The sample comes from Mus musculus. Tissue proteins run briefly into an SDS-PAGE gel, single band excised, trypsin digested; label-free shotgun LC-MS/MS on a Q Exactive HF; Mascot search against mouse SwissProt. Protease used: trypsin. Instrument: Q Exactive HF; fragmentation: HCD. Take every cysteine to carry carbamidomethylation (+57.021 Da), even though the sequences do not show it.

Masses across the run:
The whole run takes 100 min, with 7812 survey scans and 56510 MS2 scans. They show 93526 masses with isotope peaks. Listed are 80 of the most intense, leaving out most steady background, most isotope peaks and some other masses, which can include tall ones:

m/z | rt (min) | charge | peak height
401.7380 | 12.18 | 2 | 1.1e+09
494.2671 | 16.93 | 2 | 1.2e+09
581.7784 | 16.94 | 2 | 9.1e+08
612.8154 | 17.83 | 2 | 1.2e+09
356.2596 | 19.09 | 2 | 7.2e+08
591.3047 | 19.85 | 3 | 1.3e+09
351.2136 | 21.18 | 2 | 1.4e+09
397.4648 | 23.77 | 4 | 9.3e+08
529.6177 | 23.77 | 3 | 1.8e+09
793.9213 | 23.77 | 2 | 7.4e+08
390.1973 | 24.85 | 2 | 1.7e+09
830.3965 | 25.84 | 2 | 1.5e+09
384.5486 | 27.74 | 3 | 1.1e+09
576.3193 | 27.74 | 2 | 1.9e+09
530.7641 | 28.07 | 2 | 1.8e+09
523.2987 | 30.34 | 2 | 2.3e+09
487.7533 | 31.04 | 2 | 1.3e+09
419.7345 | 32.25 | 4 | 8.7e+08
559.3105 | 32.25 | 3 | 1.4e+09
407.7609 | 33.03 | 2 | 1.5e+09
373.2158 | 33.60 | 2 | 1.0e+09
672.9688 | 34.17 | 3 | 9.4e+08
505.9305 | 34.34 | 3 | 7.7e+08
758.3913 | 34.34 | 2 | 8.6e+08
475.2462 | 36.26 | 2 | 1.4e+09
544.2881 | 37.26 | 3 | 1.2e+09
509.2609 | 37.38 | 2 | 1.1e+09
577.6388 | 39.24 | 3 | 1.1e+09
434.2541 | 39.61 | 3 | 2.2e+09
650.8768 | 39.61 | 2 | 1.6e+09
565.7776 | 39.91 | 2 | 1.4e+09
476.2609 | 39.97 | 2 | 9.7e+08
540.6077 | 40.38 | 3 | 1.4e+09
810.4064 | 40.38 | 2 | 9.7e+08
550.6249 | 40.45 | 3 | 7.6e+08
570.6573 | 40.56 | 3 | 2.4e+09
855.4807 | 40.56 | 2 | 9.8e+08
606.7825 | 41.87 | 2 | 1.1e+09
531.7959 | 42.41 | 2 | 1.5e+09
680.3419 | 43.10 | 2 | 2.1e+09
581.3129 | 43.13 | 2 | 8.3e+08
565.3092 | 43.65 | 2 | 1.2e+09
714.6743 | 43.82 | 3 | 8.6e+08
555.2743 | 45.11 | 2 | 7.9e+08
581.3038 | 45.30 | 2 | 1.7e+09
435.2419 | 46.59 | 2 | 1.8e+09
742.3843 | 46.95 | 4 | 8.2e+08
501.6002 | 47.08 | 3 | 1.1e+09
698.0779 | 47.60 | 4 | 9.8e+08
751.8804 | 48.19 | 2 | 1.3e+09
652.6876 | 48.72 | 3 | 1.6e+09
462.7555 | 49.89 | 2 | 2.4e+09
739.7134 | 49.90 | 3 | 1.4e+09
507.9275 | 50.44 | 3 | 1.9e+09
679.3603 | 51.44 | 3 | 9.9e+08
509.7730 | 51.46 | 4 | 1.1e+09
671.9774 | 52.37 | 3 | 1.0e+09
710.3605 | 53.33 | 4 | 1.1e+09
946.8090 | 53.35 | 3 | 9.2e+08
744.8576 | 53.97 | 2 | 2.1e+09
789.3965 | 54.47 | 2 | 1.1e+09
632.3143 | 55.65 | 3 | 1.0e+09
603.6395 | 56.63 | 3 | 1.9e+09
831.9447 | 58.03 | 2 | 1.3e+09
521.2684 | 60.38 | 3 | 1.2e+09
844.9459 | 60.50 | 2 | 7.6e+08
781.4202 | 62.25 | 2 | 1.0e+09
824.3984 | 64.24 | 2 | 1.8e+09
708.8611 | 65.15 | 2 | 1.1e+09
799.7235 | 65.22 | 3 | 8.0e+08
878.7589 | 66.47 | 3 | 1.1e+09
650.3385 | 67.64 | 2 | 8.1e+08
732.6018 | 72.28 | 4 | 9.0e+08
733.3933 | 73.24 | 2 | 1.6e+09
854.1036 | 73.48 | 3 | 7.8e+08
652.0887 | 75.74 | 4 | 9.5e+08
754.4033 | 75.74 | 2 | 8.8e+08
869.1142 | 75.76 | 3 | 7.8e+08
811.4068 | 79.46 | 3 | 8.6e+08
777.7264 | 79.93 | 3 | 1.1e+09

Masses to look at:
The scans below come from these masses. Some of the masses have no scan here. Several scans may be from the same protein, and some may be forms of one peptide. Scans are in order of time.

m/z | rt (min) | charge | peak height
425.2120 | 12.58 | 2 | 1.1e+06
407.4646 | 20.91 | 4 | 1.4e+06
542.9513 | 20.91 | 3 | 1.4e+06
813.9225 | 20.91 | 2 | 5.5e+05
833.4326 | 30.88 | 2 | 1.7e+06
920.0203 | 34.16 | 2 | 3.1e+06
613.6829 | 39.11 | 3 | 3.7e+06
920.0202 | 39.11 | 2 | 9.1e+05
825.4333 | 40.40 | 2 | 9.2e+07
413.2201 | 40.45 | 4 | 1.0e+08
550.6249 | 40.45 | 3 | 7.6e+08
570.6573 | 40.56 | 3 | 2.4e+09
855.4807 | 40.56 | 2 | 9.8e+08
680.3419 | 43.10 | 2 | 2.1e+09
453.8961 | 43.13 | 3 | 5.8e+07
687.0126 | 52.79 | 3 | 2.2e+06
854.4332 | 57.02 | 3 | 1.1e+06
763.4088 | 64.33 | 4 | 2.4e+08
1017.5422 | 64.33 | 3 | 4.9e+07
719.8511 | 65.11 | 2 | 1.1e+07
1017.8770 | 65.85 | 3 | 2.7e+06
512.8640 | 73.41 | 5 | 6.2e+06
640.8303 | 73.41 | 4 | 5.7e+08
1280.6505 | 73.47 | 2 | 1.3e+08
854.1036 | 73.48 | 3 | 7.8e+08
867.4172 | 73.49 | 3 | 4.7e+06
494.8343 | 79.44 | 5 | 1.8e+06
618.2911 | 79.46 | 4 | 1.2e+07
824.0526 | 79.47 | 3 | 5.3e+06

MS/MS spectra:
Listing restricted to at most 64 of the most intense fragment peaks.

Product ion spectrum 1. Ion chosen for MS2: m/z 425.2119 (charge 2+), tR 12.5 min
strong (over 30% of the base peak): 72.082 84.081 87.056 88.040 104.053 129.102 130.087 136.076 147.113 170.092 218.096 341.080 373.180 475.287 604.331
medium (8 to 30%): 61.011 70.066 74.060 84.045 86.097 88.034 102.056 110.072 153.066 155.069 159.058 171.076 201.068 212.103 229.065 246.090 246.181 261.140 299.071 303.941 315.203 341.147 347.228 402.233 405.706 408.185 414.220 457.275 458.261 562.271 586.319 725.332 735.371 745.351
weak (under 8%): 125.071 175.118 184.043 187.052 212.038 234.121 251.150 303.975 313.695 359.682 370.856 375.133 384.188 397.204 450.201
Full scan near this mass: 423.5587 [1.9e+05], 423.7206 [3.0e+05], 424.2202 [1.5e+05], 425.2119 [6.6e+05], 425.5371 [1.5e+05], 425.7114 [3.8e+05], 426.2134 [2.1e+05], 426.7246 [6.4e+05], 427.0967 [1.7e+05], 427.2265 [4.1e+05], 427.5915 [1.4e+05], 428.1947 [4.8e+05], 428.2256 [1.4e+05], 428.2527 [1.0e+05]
ID: NMEQTVK
ID confidence: 99%
Runners-up: nothing close
Annotated peaks: 147.113 = y1, 84.081 = imm(K-NH3), 129.102 = y1-H2O, 218.096 = a2, 604.331 = y5, 87.056 = a1, 130.087 = y1-NH3, 72.082 = imm(V), 475.287 = y4, 104.053 = imm(M), 586.319 = y5-H2O, 458.261 = y4-NH3, 246.181 = y2, 347.228 = y3, 229.065 = b2-NH3, 457.275 = y4-H2O, 735.371 = y6, 246.090 = b2, 84.045 = imm(E-H2O), 102.056 = imm(E), 74.060 = imm(T), 375.133 = b3
Apparently also in the isolation window: KSM[+15.9949]SVYCSPAK (3+), giving 315.203 = y3, 402.233 = y4, 450.201 = b4, 725.332 = y6

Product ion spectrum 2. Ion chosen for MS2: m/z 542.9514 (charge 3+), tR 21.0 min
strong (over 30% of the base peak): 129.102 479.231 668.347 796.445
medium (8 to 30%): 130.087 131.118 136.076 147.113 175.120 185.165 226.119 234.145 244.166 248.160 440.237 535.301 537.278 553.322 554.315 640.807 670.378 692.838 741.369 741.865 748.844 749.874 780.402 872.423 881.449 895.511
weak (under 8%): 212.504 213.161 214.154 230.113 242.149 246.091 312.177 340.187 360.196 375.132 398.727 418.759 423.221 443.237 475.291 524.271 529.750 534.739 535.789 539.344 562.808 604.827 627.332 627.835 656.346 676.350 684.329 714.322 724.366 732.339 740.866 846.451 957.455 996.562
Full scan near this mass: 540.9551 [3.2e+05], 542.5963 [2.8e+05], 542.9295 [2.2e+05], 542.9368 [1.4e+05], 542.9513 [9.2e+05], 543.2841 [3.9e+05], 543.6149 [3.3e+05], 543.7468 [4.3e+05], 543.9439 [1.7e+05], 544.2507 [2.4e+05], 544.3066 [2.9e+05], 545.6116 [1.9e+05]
ID: KNMEQTVKDLQHR
ID confidence: 99%
Runners-up: nothing close
Annotated peaks: 796.445 = y6, 668.347 = y5, 175.120 = y1, 749.874 = y12^2, 553.322 = y4, 537.278 = parent-NH3^3, 440.237 = y3, 226.119 = b2-NH3, 895.511 = y7, 741.865 = y12-NH3^2 isotope, 741.369 = y12-NH3^2, 740.866 = y12-H2O^2, 732.339 = b6, 996.562 = y8, 312.177 = y2, 398.727 = y6^2, 627.835 = y10^2 isotope, 562.808 = y9^2, 714.322 = b6-H2O, 684.329 = y11-NH3^2, 627.332 = y10^2, 375.132 = int. NME

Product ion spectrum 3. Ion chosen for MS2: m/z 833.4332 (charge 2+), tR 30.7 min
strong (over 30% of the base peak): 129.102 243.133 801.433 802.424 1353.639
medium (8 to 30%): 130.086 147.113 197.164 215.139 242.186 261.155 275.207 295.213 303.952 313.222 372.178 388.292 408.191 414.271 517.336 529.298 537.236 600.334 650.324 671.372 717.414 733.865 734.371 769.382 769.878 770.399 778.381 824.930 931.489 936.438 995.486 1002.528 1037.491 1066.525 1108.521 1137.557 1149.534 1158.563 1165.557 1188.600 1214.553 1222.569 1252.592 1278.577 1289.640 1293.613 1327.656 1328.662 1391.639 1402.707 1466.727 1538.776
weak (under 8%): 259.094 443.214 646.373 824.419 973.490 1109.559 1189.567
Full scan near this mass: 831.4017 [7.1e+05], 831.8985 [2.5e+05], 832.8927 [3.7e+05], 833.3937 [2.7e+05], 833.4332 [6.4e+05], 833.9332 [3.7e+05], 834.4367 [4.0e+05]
ID: KAITDAAMM[+15.9949]AEELKK
ID confidence: 75%
Runners-up: KAITDAAM[+15.9949]MAEELKK, 25%
Annotated peaks (first sequence): 129.102 = y1-H2O, 801.433 = parent-CH4SO^2, 1353.639 = y12, 215.139 = int. IT, 313.222 = b3, 1391.639 = b13, 1289.640 = y12-CH4SO, 1252.592 = y11, 529.298 = b5, 1278.577 = b12, 1137.557 = y10, 275.207 = y2, 1066.525 = y9, 769.878 = y14^2 isotope, 295.213 = b3-H2O, 671.372 = b7, 995.486 = y8, 517.336 = y4, 717.414 = y6, 388.292 = y3, 769.382 = y14^2, 734.371 = y13^2 isotope, 147.113 = y1, 600.334 = b6, 1328.662 = b13-CH4SO isotope, 1188.600 = y11-CH4SO, 733.865 = y13^2, 242.186 = int. LK, 414.271 = b4, 1002.528 = y9-CH4SO, 1149.534 = b11, 1466.727 = y13, 1327.656 = b13-CH4SO, 130.086 = y1-NH3, 931.489 = y8-CH4SO, 824.419 = parent-H2O^2, 259.094 = int. EE, 646.373 = y5
Apparently also in the isolation window: LEEAGGATSAQIEM[+15.9949]NK (2+), giving 243.133 = b2, 261.155 = y2, 372.178 = b3, 408.191 = y3, 443.214 = b4, 537.236 = y4, 778.381 = y6, 1037.491 = y9, 1165.557 = y11, 1222.569 = y12, 1293.613 = y13

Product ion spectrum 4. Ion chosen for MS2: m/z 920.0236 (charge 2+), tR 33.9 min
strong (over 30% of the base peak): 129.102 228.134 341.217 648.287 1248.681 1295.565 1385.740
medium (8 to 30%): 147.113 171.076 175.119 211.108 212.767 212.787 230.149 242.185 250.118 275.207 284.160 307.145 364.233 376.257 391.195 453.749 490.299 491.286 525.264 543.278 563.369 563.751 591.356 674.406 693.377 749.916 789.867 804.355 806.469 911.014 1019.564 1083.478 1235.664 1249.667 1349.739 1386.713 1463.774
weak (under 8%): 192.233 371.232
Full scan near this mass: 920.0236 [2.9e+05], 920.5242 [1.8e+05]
ID: VQLLHTQNTSLIN[+0.9840]TKK
ID confidence: 80%
Runners-up: VQLLHTQN[+0.9840]TSLINTKK, 15%
Annotated peaks (first sequence): 129.102 = y1-H2O, 341.217 = b3, 228.134 = b2, 1248.681 = y11, 1385.740 = y12, 911.014 = parent-H2O^2, 693.377 = y12^2, 1463.774 = b13, 376.257 = y3, 749.916 = y13^2, 491.286 = y4, 1235.664 = b11, 147.113 = y1, 230.149 = int. TK, 275.207 = y2, 806.469 = y14^2, 364.233 = int. LLH, 591.356 = b5, 1019.564 = y9, 211.108 = b2-NH3, 563.369 = a5, 674.406 = b6-H2O

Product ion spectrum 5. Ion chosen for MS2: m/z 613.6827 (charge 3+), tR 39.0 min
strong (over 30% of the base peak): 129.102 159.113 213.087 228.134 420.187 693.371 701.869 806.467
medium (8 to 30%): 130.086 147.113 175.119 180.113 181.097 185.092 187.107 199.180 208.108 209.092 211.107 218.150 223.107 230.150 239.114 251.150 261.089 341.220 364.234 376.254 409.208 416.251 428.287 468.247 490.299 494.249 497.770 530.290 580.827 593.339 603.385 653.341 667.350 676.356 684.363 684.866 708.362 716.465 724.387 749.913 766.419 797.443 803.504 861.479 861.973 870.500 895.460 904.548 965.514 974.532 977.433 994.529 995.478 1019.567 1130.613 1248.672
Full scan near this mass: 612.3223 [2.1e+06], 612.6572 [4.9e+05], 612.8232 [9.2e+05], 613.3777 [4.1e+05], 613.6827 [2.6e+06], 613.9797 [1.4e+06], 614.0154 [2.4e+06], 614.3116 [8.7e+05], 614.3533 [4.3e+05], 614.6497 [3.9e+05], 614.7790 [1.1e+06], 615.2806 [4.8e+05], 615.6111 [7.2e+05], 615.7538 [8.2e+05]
ID: VQLLHTQN[+0.9840]TSLINTKK
ID confidence: 95%
Runners-up: nothing close
Annotated peaks: 129.102 = y1-H2O, 228.134 = b2, 806.467 = y14^2, 693.371 = y12^2, 147.113 = y1, 1019.567 = y9, 211.107 = b2-NH3, 861.973 = y15-NH3^2, 803.504 = y7, 904.548 = y8, 603.385 = y5, 490.299 = y4, 130.086 = y1-NH3, 1248.672 = y11, 468.247 = b8^2, 684.866 = y12-NH3^2, 684.363 = y12-H2O^2, 797.443 = y14-H2O^2, 364.234 = int. LLH, 870.500 = y15^2, 1130.613 = y10-NH3, 341.220 = b3, 861.479 = y15-H2O^2, 749.913 = y13^2, 376.254 = y3, 716.465 = y6

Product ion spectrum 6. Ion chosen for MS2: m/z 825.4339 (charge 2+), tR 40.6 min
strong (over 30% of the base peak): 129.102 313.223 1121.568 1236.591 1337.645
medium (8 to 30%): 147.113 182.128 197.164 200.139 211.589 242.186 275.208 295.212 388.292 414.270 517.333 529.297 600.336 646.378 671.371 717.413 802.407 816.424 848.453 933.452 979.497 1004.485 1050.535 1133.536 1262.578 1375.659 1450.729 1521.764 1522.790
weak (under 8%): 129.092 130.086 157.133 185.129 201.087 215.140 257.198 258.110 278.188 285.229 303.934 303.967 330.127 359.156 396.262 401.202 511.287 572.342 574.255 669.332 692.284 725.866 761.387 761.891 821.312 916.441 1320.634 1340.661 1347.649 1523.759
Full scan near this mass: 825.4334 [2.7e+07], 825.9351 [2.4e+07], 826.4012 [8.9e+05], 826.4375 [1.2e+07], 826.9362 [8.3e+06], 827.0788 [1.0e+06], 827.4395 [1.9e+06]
ID: KAITDAAMMAEELKK
ID confidence: 99%
Runners-up: nothing close
Annotated peaks: 129.102 = y1-H2O, 1337.645 = y12, 1121.568 = y10, 313.223 = b3, 1236.591 = y11, 1050.535 = y9, 979.497 = y8, 1375.659 = b13, 275.208 = y2, 1262.578 = b12, 529.297 = b5, 295.212 = b3-H2O, 1450.729 = y13, 1521.764 = y14, 671.371 = b7, 848.453 = y7, 388.292 = y3, 802.407 = b8, 816.424 = parent-H2O^2, 200.139 = b2, 933.452 = b9, 517.333 = y4, 147.113 = y1, 717.413 = y6, 600.336 = b6, 1004.485 = b10, 242.186 = int. LK, 1133.536 = b11, 414.270 = b4, 182.128 = b2-H2O, 646.378 = y5, 396.262 = b4-H2O, 185.129 = int. AI, 761.891 = y14^2 isotope, 285.229 = a3, 761.387 = y14^2, 725.866 = y13^2, 401.202 = int. AITD, 157.133 = int. AI-CO, 130.086 = y1-NH3, 511.287 = b5-H2O, 330.127 = int. AEE, 359.156 = int. TDAA, 201.087 = int. AE, 669.332 = y12^2, 257.198 = y2-H2O, 572.342 = a6, 215.140 = int. IT, 258.110 = int. DAA

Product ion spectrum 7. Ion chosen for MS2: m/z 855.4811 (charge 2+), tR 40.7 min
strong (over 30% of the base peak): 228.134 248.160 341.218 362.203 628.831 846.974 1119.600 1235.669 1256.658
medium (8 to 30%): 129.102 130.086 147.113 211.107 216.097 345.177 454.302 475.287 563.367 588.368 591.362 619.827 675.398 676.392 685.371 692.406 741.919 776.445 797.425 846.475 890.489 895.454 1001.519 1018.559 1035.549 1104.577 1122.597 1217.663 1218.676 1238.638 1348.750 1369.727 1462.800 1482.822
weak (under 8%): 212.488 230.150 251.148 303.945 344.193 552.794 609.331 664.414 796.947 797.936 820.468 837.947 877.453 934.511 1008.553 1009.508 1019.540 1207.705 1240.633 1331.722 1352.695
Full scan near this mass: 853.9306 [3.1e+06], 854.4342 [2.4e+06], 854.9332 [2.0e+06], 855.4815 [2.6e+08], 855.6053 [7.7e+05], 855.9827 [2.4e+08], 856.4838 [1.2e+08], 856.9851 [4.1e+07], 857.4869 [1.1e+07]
Against scan 5, this peptide measures about 129.08 Da lighter. Recurring here: that scan's b2, b3 and y1. Moved by the same mass, divided by the ion's charge: scan 5's y9 to 890.489 (y8 here), y11 to 1119.600 (y10 here), y12^2 to 628.831 (y11^2 here), y13^2 to 685.371 (y12^2 here), y14^2 to 741.919 (y13^2 here).
ID: VQLLHTQNTSLINTK
ID confidence: 99%
Runners-up: nothing close
Annotated peaks: 228.134 = b2, 341.218 = b3, 1256.658 = y11, 362.203 = y3, 1119.600 = y10, 846.974 = parent-NH3^2, 628.831 = y11^2, 248.160 = y2, 1235.669 = b11, 846.475 = parent-H2O^2, 1348.750 = b12, 475.287 = y4, 1018.559 = y9, 345.177 = y3-NH3, 591.362 = b5, 1369.727 = y12, 619.827 = y11-H2O^2, 1218.676 = b11-H2O isotope, 1217.663 = b11-H2O, 147.113 = y1, 563.367 = a5, 1238.638 = y11-H2O, 890.489 = y8, 129.102 = y1-H2O, 1104.577 = b10-H2O, 1001.519 = y9-NH3, 211.107 = b2-NH3, 675.398 = y6, 1482.822 = y13, 741.919 = y13^2, 776.445 = y7, 692.406 = b6, 454.302 = b4, 1122.597 = b10, 1462.800 = b13, 685.371 = y12^2, 1035.549 = b9, 216.097 = int. NT, 797.425 = y14-NH3^2, 588.368 = y5, 130.086 = y1-NH3, 1331.722 = b12-NH3, 344.193 = y3-H2O, 820.468 = b7, 934.511 = b8, 230.150 = y2-H2O, 609.331 = b11-H2O^2, 552.794 = b10-H2O^2, 1352.695 = y12-NH3, 251.148 = int. LH, 664.414 = a6, 796.947 = y14-H2O^2

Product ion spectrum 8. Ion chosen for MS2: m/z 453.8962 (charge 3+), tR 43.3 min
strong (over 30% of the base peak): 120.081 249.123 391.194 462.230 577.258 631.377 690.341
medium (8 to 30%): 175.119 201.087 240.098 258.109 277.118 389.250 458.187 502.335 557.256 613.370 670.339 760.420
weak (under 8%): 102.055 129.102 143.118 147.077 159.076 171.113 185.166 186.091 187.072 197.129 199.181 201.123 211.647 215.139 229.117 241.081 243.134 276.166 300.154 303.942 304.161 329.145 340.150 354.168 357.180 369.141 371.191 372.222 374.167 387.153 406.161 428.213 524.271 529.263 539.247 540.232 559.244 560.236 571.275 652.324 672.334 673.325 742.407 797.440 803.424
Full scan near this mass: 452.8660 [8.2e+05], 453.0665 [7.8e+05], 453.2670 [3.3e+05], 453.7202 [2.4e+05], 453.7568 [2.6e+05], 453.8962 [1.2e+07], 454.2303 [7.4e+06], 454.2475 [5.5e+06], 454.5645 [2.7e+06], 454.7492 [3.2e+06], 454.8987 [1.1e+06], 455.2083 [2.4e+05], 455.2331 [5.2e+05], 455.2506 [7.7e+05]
ID: VAEQELLDASER
ID confidence: 99%
Runners-up: nothing close
Annotated peaks: 577.258 = y5, 462.230 = y4, 690.341 = y6, 391.194 = y3, 175.119 = y1, 557.256 = b5, 258.109 = int. EQ, 240.098 = int. EQ-H2O, 670.339 = b6, 458.187 = int. AEQE, 201.087 = int. AE, 171.113 = b2, 102.055 = imm(E), 369.141 = int. EQE-H2O, 229.117 = int. LD, 559.244 = y5-H2O, 159.076 = int. AS, 143.118 = a2, 329.145 = int. AEQ, 428.213 = b4, 243.134 = int. EL, 803.424 = y7, 371.191 = int. QEL, 560.236 = y5-NH3, 304.161 = y2, 539.247 = b5-H2O, 672.334 = y6-H2O, 300.154 = b3, 215.139 = int. EL-CO, 387.153 = int. EQE, 374.167 = y3-NH3, 652.324 = b6-H2O, 540.232 = b5-NH3, 187.072 = int. DA, 201.123 = int. LD-CO, 529.263 = a5
Apparently also in the isolation window: FEEILTR (2+), giving 276.166 = y2, 277.118 = b2, 389.250 = y3, 406.161 = b3, 502.335 = y4, 631.377 = y5, 760.420 = y6

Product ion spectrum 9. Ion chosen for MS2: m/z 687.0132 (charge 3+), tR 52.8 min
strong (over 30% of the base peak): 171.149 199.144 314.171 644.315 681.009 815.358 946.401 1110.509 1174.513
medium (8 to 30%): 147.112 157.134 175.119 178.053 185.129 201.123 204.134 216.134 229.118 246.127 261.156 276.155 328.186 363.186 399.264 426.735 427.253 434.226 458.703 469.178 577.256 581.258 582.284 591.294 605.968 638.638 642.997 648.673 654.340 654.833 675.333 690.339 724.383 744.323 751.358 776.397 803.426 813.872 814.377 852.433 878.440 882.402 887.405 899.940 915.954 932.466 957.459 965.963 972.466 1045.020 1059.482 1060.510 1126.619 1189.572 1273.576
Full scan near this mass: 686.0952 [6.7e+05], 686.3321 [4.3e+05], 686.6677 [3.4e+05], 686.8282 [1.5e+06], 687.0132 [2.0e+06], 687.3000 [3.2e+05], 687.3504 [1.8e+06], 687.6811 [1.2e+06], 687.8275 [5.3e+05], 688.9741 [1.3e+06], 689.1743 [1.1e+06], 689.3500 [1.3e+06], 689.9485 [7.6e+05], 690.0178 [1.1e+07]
ID: DLQHRLDEAEQLALKGGK and a calcium ion in place of two protons (+37.947 Da), position not fixed by the fragments
ID confidence: 20%
Runners-up: DLQHRLDEAEQIALKGGK and a calcium ion in place of two protons (+37.947 Da), position not fixed by the fragments, 20%
Annotated peaks (first sequence): 681.009 = parent-H2O^3, 201.123 = a2, 648.673 = y17^3, 878.440 = b7, 261.156 = y3, 1060.510 = b9-H2O, 582.284 = y11-H2O^2, 591.294 = y11^2, 915.954 = y16^2, 229.118 = b2, 147.112 = y1, 899.940 = b15^2, 204.134 = y2

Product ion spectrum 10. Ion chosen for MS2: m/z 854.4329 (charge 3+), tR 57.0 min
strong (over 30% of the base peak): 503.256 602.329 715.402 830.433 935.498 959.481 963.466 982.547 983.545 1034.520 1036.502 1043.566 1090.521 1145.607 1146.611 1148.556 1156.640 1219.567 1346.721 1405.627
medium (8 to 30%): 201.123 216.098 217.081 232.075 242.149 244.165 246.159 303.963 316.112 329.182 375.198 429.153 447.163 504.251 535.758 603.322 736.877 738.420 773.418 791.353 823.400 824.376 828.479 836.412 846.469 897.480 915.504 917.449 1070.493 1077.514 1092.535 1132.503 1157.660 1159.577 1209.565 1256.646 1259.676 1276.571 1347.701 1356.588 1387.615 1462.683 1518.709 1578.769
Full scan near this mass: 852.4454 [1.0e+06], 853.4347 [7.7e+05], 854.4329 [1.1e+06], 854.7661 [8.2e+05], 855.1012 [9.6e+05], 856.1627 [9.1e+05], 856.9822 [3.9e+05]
ID: KKLETDISQIQ[+0.9840]GEMEDIVQEAR
ID confidence: 75%
Runners-up: KKLETDISQIQGEMEDIVQEAR selected as M+1, 25%
Annotated peaks (first sequence): 1090.521 = y9, 1405.627 = y12, 830.433 = y7, 959.481 = y8, 602.329 = y5, 715.402 = b6, 1219.567 = y10, 1043.566 = b9, 503.256 = y4, 1156.640 = b10, 1276.571 = y11, 246.159 = y2, 1518.709 = y13, 828.479 = b7, 316.112 = int. Q[+0.9840]GE, 1387.615 = y12-H2O, 915.504 = b8, 329.182 = int. ISQ, 375.198 = y3

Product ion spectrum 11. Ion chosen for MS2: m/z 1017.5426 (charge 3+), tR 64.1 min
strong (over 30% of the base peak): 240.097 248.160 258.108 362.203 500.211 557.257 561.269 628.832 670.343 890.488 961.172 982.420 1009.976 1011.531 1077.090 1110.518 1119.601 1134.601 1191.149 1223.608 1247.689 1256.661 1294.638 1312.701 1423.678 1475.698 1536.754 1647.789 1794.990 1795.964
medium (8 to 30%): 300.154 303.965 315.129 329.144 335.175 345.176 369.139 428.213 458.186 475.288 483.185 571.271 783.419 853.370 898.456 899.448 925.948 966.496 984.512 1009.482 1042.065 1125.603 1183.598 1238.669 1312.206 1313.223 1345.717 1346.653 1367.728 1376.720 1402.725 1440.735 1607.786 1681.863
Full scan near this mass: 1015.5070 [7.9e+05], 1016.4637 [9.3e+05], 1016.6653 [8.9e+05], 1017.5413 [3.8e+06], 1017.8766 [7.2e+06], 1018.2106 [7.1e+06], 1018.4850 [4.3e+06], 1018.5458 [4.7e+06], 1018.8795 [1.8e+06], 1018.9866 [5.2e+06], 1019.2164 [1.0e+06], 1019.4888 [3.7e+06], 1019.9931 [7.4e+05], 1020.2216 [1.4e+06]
Relative to scan 7, this peptide measures about 1340.66 Da heavier. The peaks in common include that scan's y2, y3, y4, y8, y10, y11 and y11^2. Shifted by that mass: that scan's b3 to 1681.863 (b15 here), b4 to 1794.990 (b16 here).
ID: VAEQELLDASERVQLLHTQNTSLINTK
ID confidence: 99%
Runners-up: nothing close
Annotated peaks: 1119.601 = y10, 362.203 = y3, 1256.661 = y11, 1134.601 = y20^2, 1191.149 = y21^2, 1312.701 = y23^2 isotope, 1223.608 = b22-NH3^2, 248.160 = y2, 1077.090 = y19^2, 1794.990 = b16, 1247.689 = y22^2, 1011.531 = parent-H2O^3, 628.832 = y11^2, 557.257 = b5, 258.108 = int. EQ, 670.343 = b6, 240.097 = int. EQ-H2O, 890.488 = y8, 475.288 = y4, 1312.206 = y23^2, 428.213 = b4, 300.154 = b3, 1440.735 = b13, 898.456 = b8, 1125.603 = y20-H2O^2, 458.186 = int. AEQE, 1367.728 = y24-NH3^2, 329.144 = int. AEQ, 1238.669 = y11-H2O, 1681.863 = b15, 783.419 = b7, 345.176 = y3-NH3
Apparently also in the isolation window: NAENAIEALKEYEPEMGK (2+), giving 315.129 = b3, 335.175 = y3, 500.211 = b5, 561.269 = y5, 982.420 = y8, 1110.518 = y9, 1183.598 = b11, 1294.638 = y11, 1346.653 = b12, 1423.678 = y12, 1475.698 = b13, 1536.754 = y13

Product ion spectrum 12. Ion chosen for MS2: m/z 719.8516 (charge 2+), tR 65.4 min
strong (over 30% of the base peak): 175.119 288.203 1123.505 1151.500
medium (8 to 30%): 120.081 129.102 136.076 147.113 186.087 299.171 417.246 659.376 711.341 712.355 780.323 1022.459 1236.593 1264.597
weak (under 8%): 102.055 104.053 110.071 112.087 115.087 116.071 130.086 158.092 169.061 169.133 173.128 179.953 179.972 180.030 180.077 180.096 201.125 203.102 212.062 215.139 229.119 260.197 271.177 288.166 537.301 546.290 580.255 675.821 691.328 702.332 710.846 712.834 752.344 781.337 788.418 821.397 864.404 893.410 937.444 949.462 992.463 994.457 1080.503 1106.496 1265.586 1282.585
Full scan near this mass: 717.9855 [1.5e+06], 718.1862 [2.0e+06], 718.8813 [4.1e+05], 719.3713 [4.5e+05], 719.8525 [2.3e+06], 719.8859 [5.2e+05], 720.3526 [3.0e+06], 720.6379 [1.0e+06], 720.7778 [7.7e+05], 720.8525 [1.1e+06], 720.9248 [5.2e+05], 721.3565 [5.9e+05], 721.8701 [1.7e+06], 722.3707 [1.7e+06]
ID: none found

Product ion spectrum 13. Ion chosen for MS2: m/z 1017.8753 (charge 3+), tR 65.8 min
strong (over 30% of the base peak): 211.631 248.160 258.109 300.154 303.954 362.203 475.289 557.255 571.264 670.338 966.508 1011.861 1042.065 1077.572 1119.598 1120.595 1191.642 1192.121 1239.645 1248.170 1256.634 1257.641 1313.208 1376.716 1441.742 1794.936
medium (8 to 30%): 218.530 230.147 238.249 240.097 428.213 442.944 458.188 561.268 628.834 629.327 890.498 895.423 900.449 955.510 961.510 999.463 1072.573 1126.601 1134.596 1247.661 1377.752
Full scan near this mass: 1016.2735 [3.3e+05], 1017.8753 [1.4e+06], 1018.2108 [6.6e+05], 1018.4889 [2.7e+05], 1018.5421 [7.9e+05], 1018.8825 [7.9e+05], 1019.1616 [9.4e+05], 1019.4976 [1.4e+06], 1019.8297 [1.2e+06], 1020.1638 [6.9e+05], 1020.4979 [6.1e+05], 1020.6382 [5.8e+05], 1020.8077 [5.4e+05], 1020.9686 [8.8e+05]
Relative to scan 11, the neutral mass is about 1.00 Da heavier. Recurring here: that scan's b3, b4, b5, b6, y2, y3, y4 and y8. Moved by the same mass, divided by the ion's charge: that scan's y10 to 1120.595, y11 to 1257.641, y11^2 to 629.327, y19^2 to 1077.572, y21^2 to 1191.642.
ID: VAEQELLDASERVQLLHTQ[+0.9840]NTSLINTK
ID confidence: 75%
Runners-up: VAEQELLDASERVQLLHTQN[+0.9840]TSLINTK, 10%
Annotated peaks (first sequence): 1191.642 = y21^2, 362.203 = y3, 1077.572 = y19^2, 1120.595 = y10, 1248.170 = y22^2, 1257.641 = y11, 1794.936 = b16, 248.160 = y2, 557.255 = b5, 966.508 = b17^2, 670.338 = b6, 258.109 = int. EQ, 1011.861 = parent-H2O^3, 300.154 = b3, 1376.716 = y24^2, 1239.645 = y11-H2O, 1042.065 = y18^2, 475.289 = y4, 1126.601 = y20-NH3^2, 428.213 = b4, 890.498 = y8, 629.327 = y11^2, 1072.573 = b19-H2O^2, 230.147 = y2-H2O, 240.097 = int. EQ-H2O, 458.188 = int. AEQE

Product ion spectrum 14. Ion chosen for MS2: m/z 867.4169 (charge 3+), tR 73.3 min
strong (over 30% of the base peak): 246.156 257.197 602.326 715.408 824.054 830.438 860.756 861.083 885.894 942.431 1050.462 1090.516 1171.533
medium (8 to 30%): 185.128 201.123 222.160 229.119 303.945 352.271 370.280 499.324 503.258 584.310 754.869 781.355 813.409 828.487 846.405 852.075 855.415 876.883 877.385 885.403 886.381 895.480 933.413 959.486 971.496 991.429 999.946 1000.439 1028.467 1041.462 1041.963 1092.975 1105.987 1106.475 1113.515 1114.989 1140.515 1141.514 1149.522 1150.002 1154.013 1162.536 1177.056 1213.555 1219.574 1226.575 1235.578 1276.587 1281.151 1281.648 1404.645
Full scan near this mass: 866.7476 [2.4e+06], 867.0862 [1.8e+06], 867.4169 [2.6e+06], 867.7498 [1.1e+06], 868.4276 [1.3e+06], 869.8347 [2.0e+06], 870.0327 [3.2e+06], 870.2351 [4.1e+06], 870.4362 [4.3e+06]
ID: KKLETDISQIQGEM[+15.9949]EDIVQEAR with an aluminium ion in place of three protons (+23.958 Da) (unlocalised)
ID confidence: 90%
Runners-up: nothing close
Annotated peaks: 246.156 = y2, 715.408 = b6, 830.438 = y7, 257.197 = b2, 602.326 = y5, 503.258 = y4, 959.486 = y8, 499.324 = b4, 370.280 = b3, 1213.555 = b21^2, 352.271 = b3-H2O, 828.487 = b7, 877.385 = b15-NH3^2, 1113.515 = b19^2, 813.409 = y7-NH3, 584.310 = y5-H2O

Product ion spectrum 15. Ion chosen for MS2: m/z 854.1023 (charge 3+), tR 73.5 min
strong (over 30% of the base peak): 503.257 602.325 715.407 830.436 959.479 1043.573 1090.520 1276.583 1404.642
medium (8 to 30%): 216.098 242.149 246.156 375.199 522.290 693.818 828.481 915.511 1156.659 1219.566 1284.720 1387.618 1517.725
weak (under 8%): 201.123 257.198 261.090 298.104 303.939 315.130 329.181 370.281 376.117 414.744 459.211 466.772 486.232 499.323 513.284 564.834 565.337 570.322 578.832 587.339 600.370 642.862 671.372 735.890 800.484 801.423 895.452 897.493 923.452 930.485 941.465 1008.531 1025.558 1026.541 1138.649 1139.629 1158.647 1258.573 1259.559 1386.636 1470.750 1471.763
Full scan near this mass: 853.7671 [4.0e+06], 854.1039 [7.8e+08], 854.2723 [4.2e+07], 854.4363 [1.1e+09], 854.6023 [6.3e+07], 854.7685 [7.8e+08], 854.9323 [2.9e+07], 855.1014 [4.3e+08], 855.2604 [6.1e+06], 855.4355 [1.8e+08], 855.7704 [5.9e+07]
Against scan 14, this peptide measures about 39.94 Da lighter. The peaks in common include scan 14's b3, b4, b7, y2, y4, y5, y7 and y8.
ID: KKLETDISQIQGEMEDIVQEAR
ID confidence: 99%
Runners-up: nothing close
Annotated peaks: 1276.583 = y11, 1090.520 = y9, 959.479 = y8, 602.325 = y5, 830.436 = y7, 1043.573 = b9, 503.257 = y4, 1404.642 = y12, 1156.659 = b10, 1387.618 = y12-NH3, 246.156 = y2, 828.481 = b7, 216.098 = int. SQ, 1219.566 = y10, 375.199 = y3, 522.290 = b9^2, 915.511 = b8, 1284.720 = b11, 242.149 = int. QI, 1517.725 = y13, 693.818 = y12-H2O^2, 735.890 = b13^2, 329.181 = int. ISQ, 642.862 = b11^2, 201.123 = int. IS, 1386.636 = y12-H2O, 1026.541 = b9-NH3, 315.130 = int. QGE, 1258.573 = y11-H2O, 1259.559 = y11-NH3, 941.465 = y8-H2O, 1025.558 = b9-H2O, 257.198 = b2, 578.832 = b10^2, 376.117 = int. MED, 513.284 = b9-H2O^2, 261.090 = int. EM, 1138.649 = b10-H2O, 923.452 = b16^2, 370.281 = b3, 1139.629 = b10-NH3, 600.370 = b5, 414.744 = b7^2, 570.322 = b10-NH3^2, 499.323 = b4, 486.232 = y4-NH3, 671.372 = b12^2, 459.211 = int. LETD, 800.484 = a7

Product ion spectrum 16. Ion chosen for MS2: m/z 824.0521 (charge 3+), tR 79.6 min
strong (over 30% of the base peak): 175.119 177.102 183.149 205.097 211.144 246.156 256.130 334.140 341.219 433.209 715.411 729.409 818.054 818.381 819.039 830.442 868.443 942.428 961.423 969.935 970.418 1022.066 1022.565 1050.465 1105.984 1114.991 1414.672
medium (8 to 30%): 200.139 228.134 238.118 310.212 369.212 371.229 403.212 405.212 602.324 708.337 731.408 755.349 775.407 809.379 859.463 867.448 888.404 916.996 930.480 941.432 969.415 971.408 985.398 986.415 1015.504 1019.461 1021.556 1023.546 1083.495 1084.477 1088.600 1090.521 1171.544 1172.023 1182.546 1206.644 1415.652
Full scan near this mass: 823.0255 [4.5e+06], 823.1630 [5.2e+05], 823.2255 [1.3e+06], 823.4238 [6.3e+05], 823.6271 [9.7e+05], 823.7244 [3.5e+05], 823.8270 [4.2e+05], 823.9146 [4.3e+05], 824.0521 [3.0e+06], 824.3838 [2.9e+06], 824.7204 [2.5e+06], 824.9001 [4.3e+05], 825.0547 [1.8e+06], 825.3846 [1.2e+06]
Relative to scan 15, the neutral mass is about 90.15 Da lighter. Shared peaks include scan 15's y2, y5, y7 and y9.
ID: KLETDISQIQGEMEDIVQEAR + a calcium ion in place of two protons (+37.947 Da) (site open)
ID confidence: 90%
Runners-up: nothing close
Annotated peaks: 818.381 = parent-NH3^3, 715.411 = y6, 246.156 = y2, 341.219 = int. IVQ, 175.119 = y1, 818.054 = parent-H2O^3, 1114.991 = y19^2, 1050.465 = y18^2, 830.442 = y7, 942.428 = y16^2, 1105.984 = y19-H2O^2, 602.324 = y5, 371.229 = b3, 1090.521 = y9

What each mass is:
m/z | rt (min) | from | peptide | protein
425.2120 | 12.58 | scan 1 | NMEQTVK | Myh4 (or a close relative)
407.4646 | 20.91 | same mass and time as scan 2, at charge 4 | KNMEQTVKDLQHR | Myh4 (or a close relative)
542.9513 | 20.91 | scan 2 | KNMEQTVKDLQHR | Myh4 (or a close relative)
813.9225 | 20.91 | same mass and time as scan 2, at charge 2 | KNMEQTVKDLQHR | Myh4 (or a close relative)
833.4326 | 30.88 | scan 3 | KAITDAAMM[+15.9949]AEELKK (site uncertain) | Myh4 (or a close relative)
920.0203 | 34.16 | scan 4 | VQLLHTQNTSLIN[+0.9840]TKK (site uncertain) | Myh4 (or a close relative)
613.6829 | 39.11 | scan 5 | VQLLHTQN[+0.9840]TSLINTKK | Myh4 (or a close relative)
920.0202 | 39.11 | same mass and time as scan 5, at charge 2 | VQLLHTQN[+0.9840]TSLINTKK | Myh4 (or a close relative)
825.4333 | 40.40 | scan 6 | KAITDAAMMAEELKK | Myh4 (or a close relative)
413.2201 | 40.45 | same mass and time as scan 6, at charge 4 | KAITDAAMMAEELKK | Myh4 (or a close relative)
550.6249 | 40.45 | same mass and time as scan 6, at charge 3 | KAITDAAMMAEELKK | Myh4 (or a close relative)
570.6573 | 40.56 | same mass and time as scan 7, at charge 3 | VQLLHTQNTSLINTK | Myh4 (or a close relative)
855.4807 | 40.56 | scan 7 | VQLLHTQNTSLINTK | Myh4 (or a close relative)
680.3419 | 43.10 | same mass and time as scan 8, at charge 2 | VAEQELLDASER | Myh4
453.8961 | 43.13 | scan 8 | VAEQELLDASER | Myh4
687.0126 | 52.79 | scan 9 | DLQHRLDEAEQLALKGGK, carrying a calcium ion in place of two protons (+37.947 Da) at an undetermined site (only a guess) | Myh4 (or a close relative), if the peptide is right
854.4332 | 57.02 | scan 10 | KKLETDISQIQ[+0.9840]GEMEDIVQEAR (uncertain) | Myh4 (or a close relative)
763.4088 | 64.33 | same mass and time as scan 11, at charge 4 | VAEQELLDASERVQLLHTQNTSLINTK | Myh4
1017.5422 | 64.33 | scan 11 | VAEQELLDASERVQLLHTQNTSLINTK | Myh4
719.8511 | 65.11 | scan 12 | not assigned | -
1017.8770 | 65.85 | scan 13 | VAEQELLDASERVQLLHTQ[+0.9840]NTSLINTK (site uncertain) | Myh4
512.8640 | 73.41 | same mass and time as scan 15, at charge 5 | KKLETDISQIQGEMEDIVQEAR | Myh4 (or a close relative)
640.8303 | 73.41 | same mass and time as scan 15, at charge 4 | KKLETDISQIQGEMEDIVQEAR | Myh4 (or a close relative)
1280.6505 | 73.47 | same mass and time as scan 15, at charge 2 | KKLETDISQIQGEMEDIVQEAR | Myh4 (or a close relative)
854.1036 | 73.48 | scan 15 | KKLETDISQIQGEMEDIVQEAR | Myh4 (or a close relative)
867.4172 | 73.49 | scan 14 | KKLETDISQIQGEM[+15.9949]EDIVQEAR with an aluminium ion in place of three protons (+23.958 Da) (unlocalised) | Myh4 (or a close relative)
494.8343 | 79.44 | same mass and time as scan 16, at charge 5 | KLETDISQIQGEMEDIVQEAR plus a calcium ion in place of two protons (+37.947 Da), site not determined | Myh4 (or a close relative)
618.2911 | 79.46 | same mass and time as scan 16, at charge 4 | KLETDISQIQGEMEDIVQEAR, carrying a calcium ion in place of two protons (+37.947 Da) at an undetermined site | Myh4 (or a close relative)
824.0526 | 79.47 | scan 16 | KLETDISQIQGEMEDIVQEAR with a calcium ion in place of two protons (+37.947 Da) (unlocalised) | Myh4 (or a close relative)

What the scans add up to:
- Scans 1, 2, 3, 4, 5, 6, 7, 8, 10, 11, 13, 14, 15 and 16: 9 peptides of Myosin-4 (Myh4, Q5SX39). These scans cover residues 1705-1753, 1761-1775 and 1788-1800 of its 1939 residues. 7 of the peptides could also come from a close relative. Scan 9 may belong here too.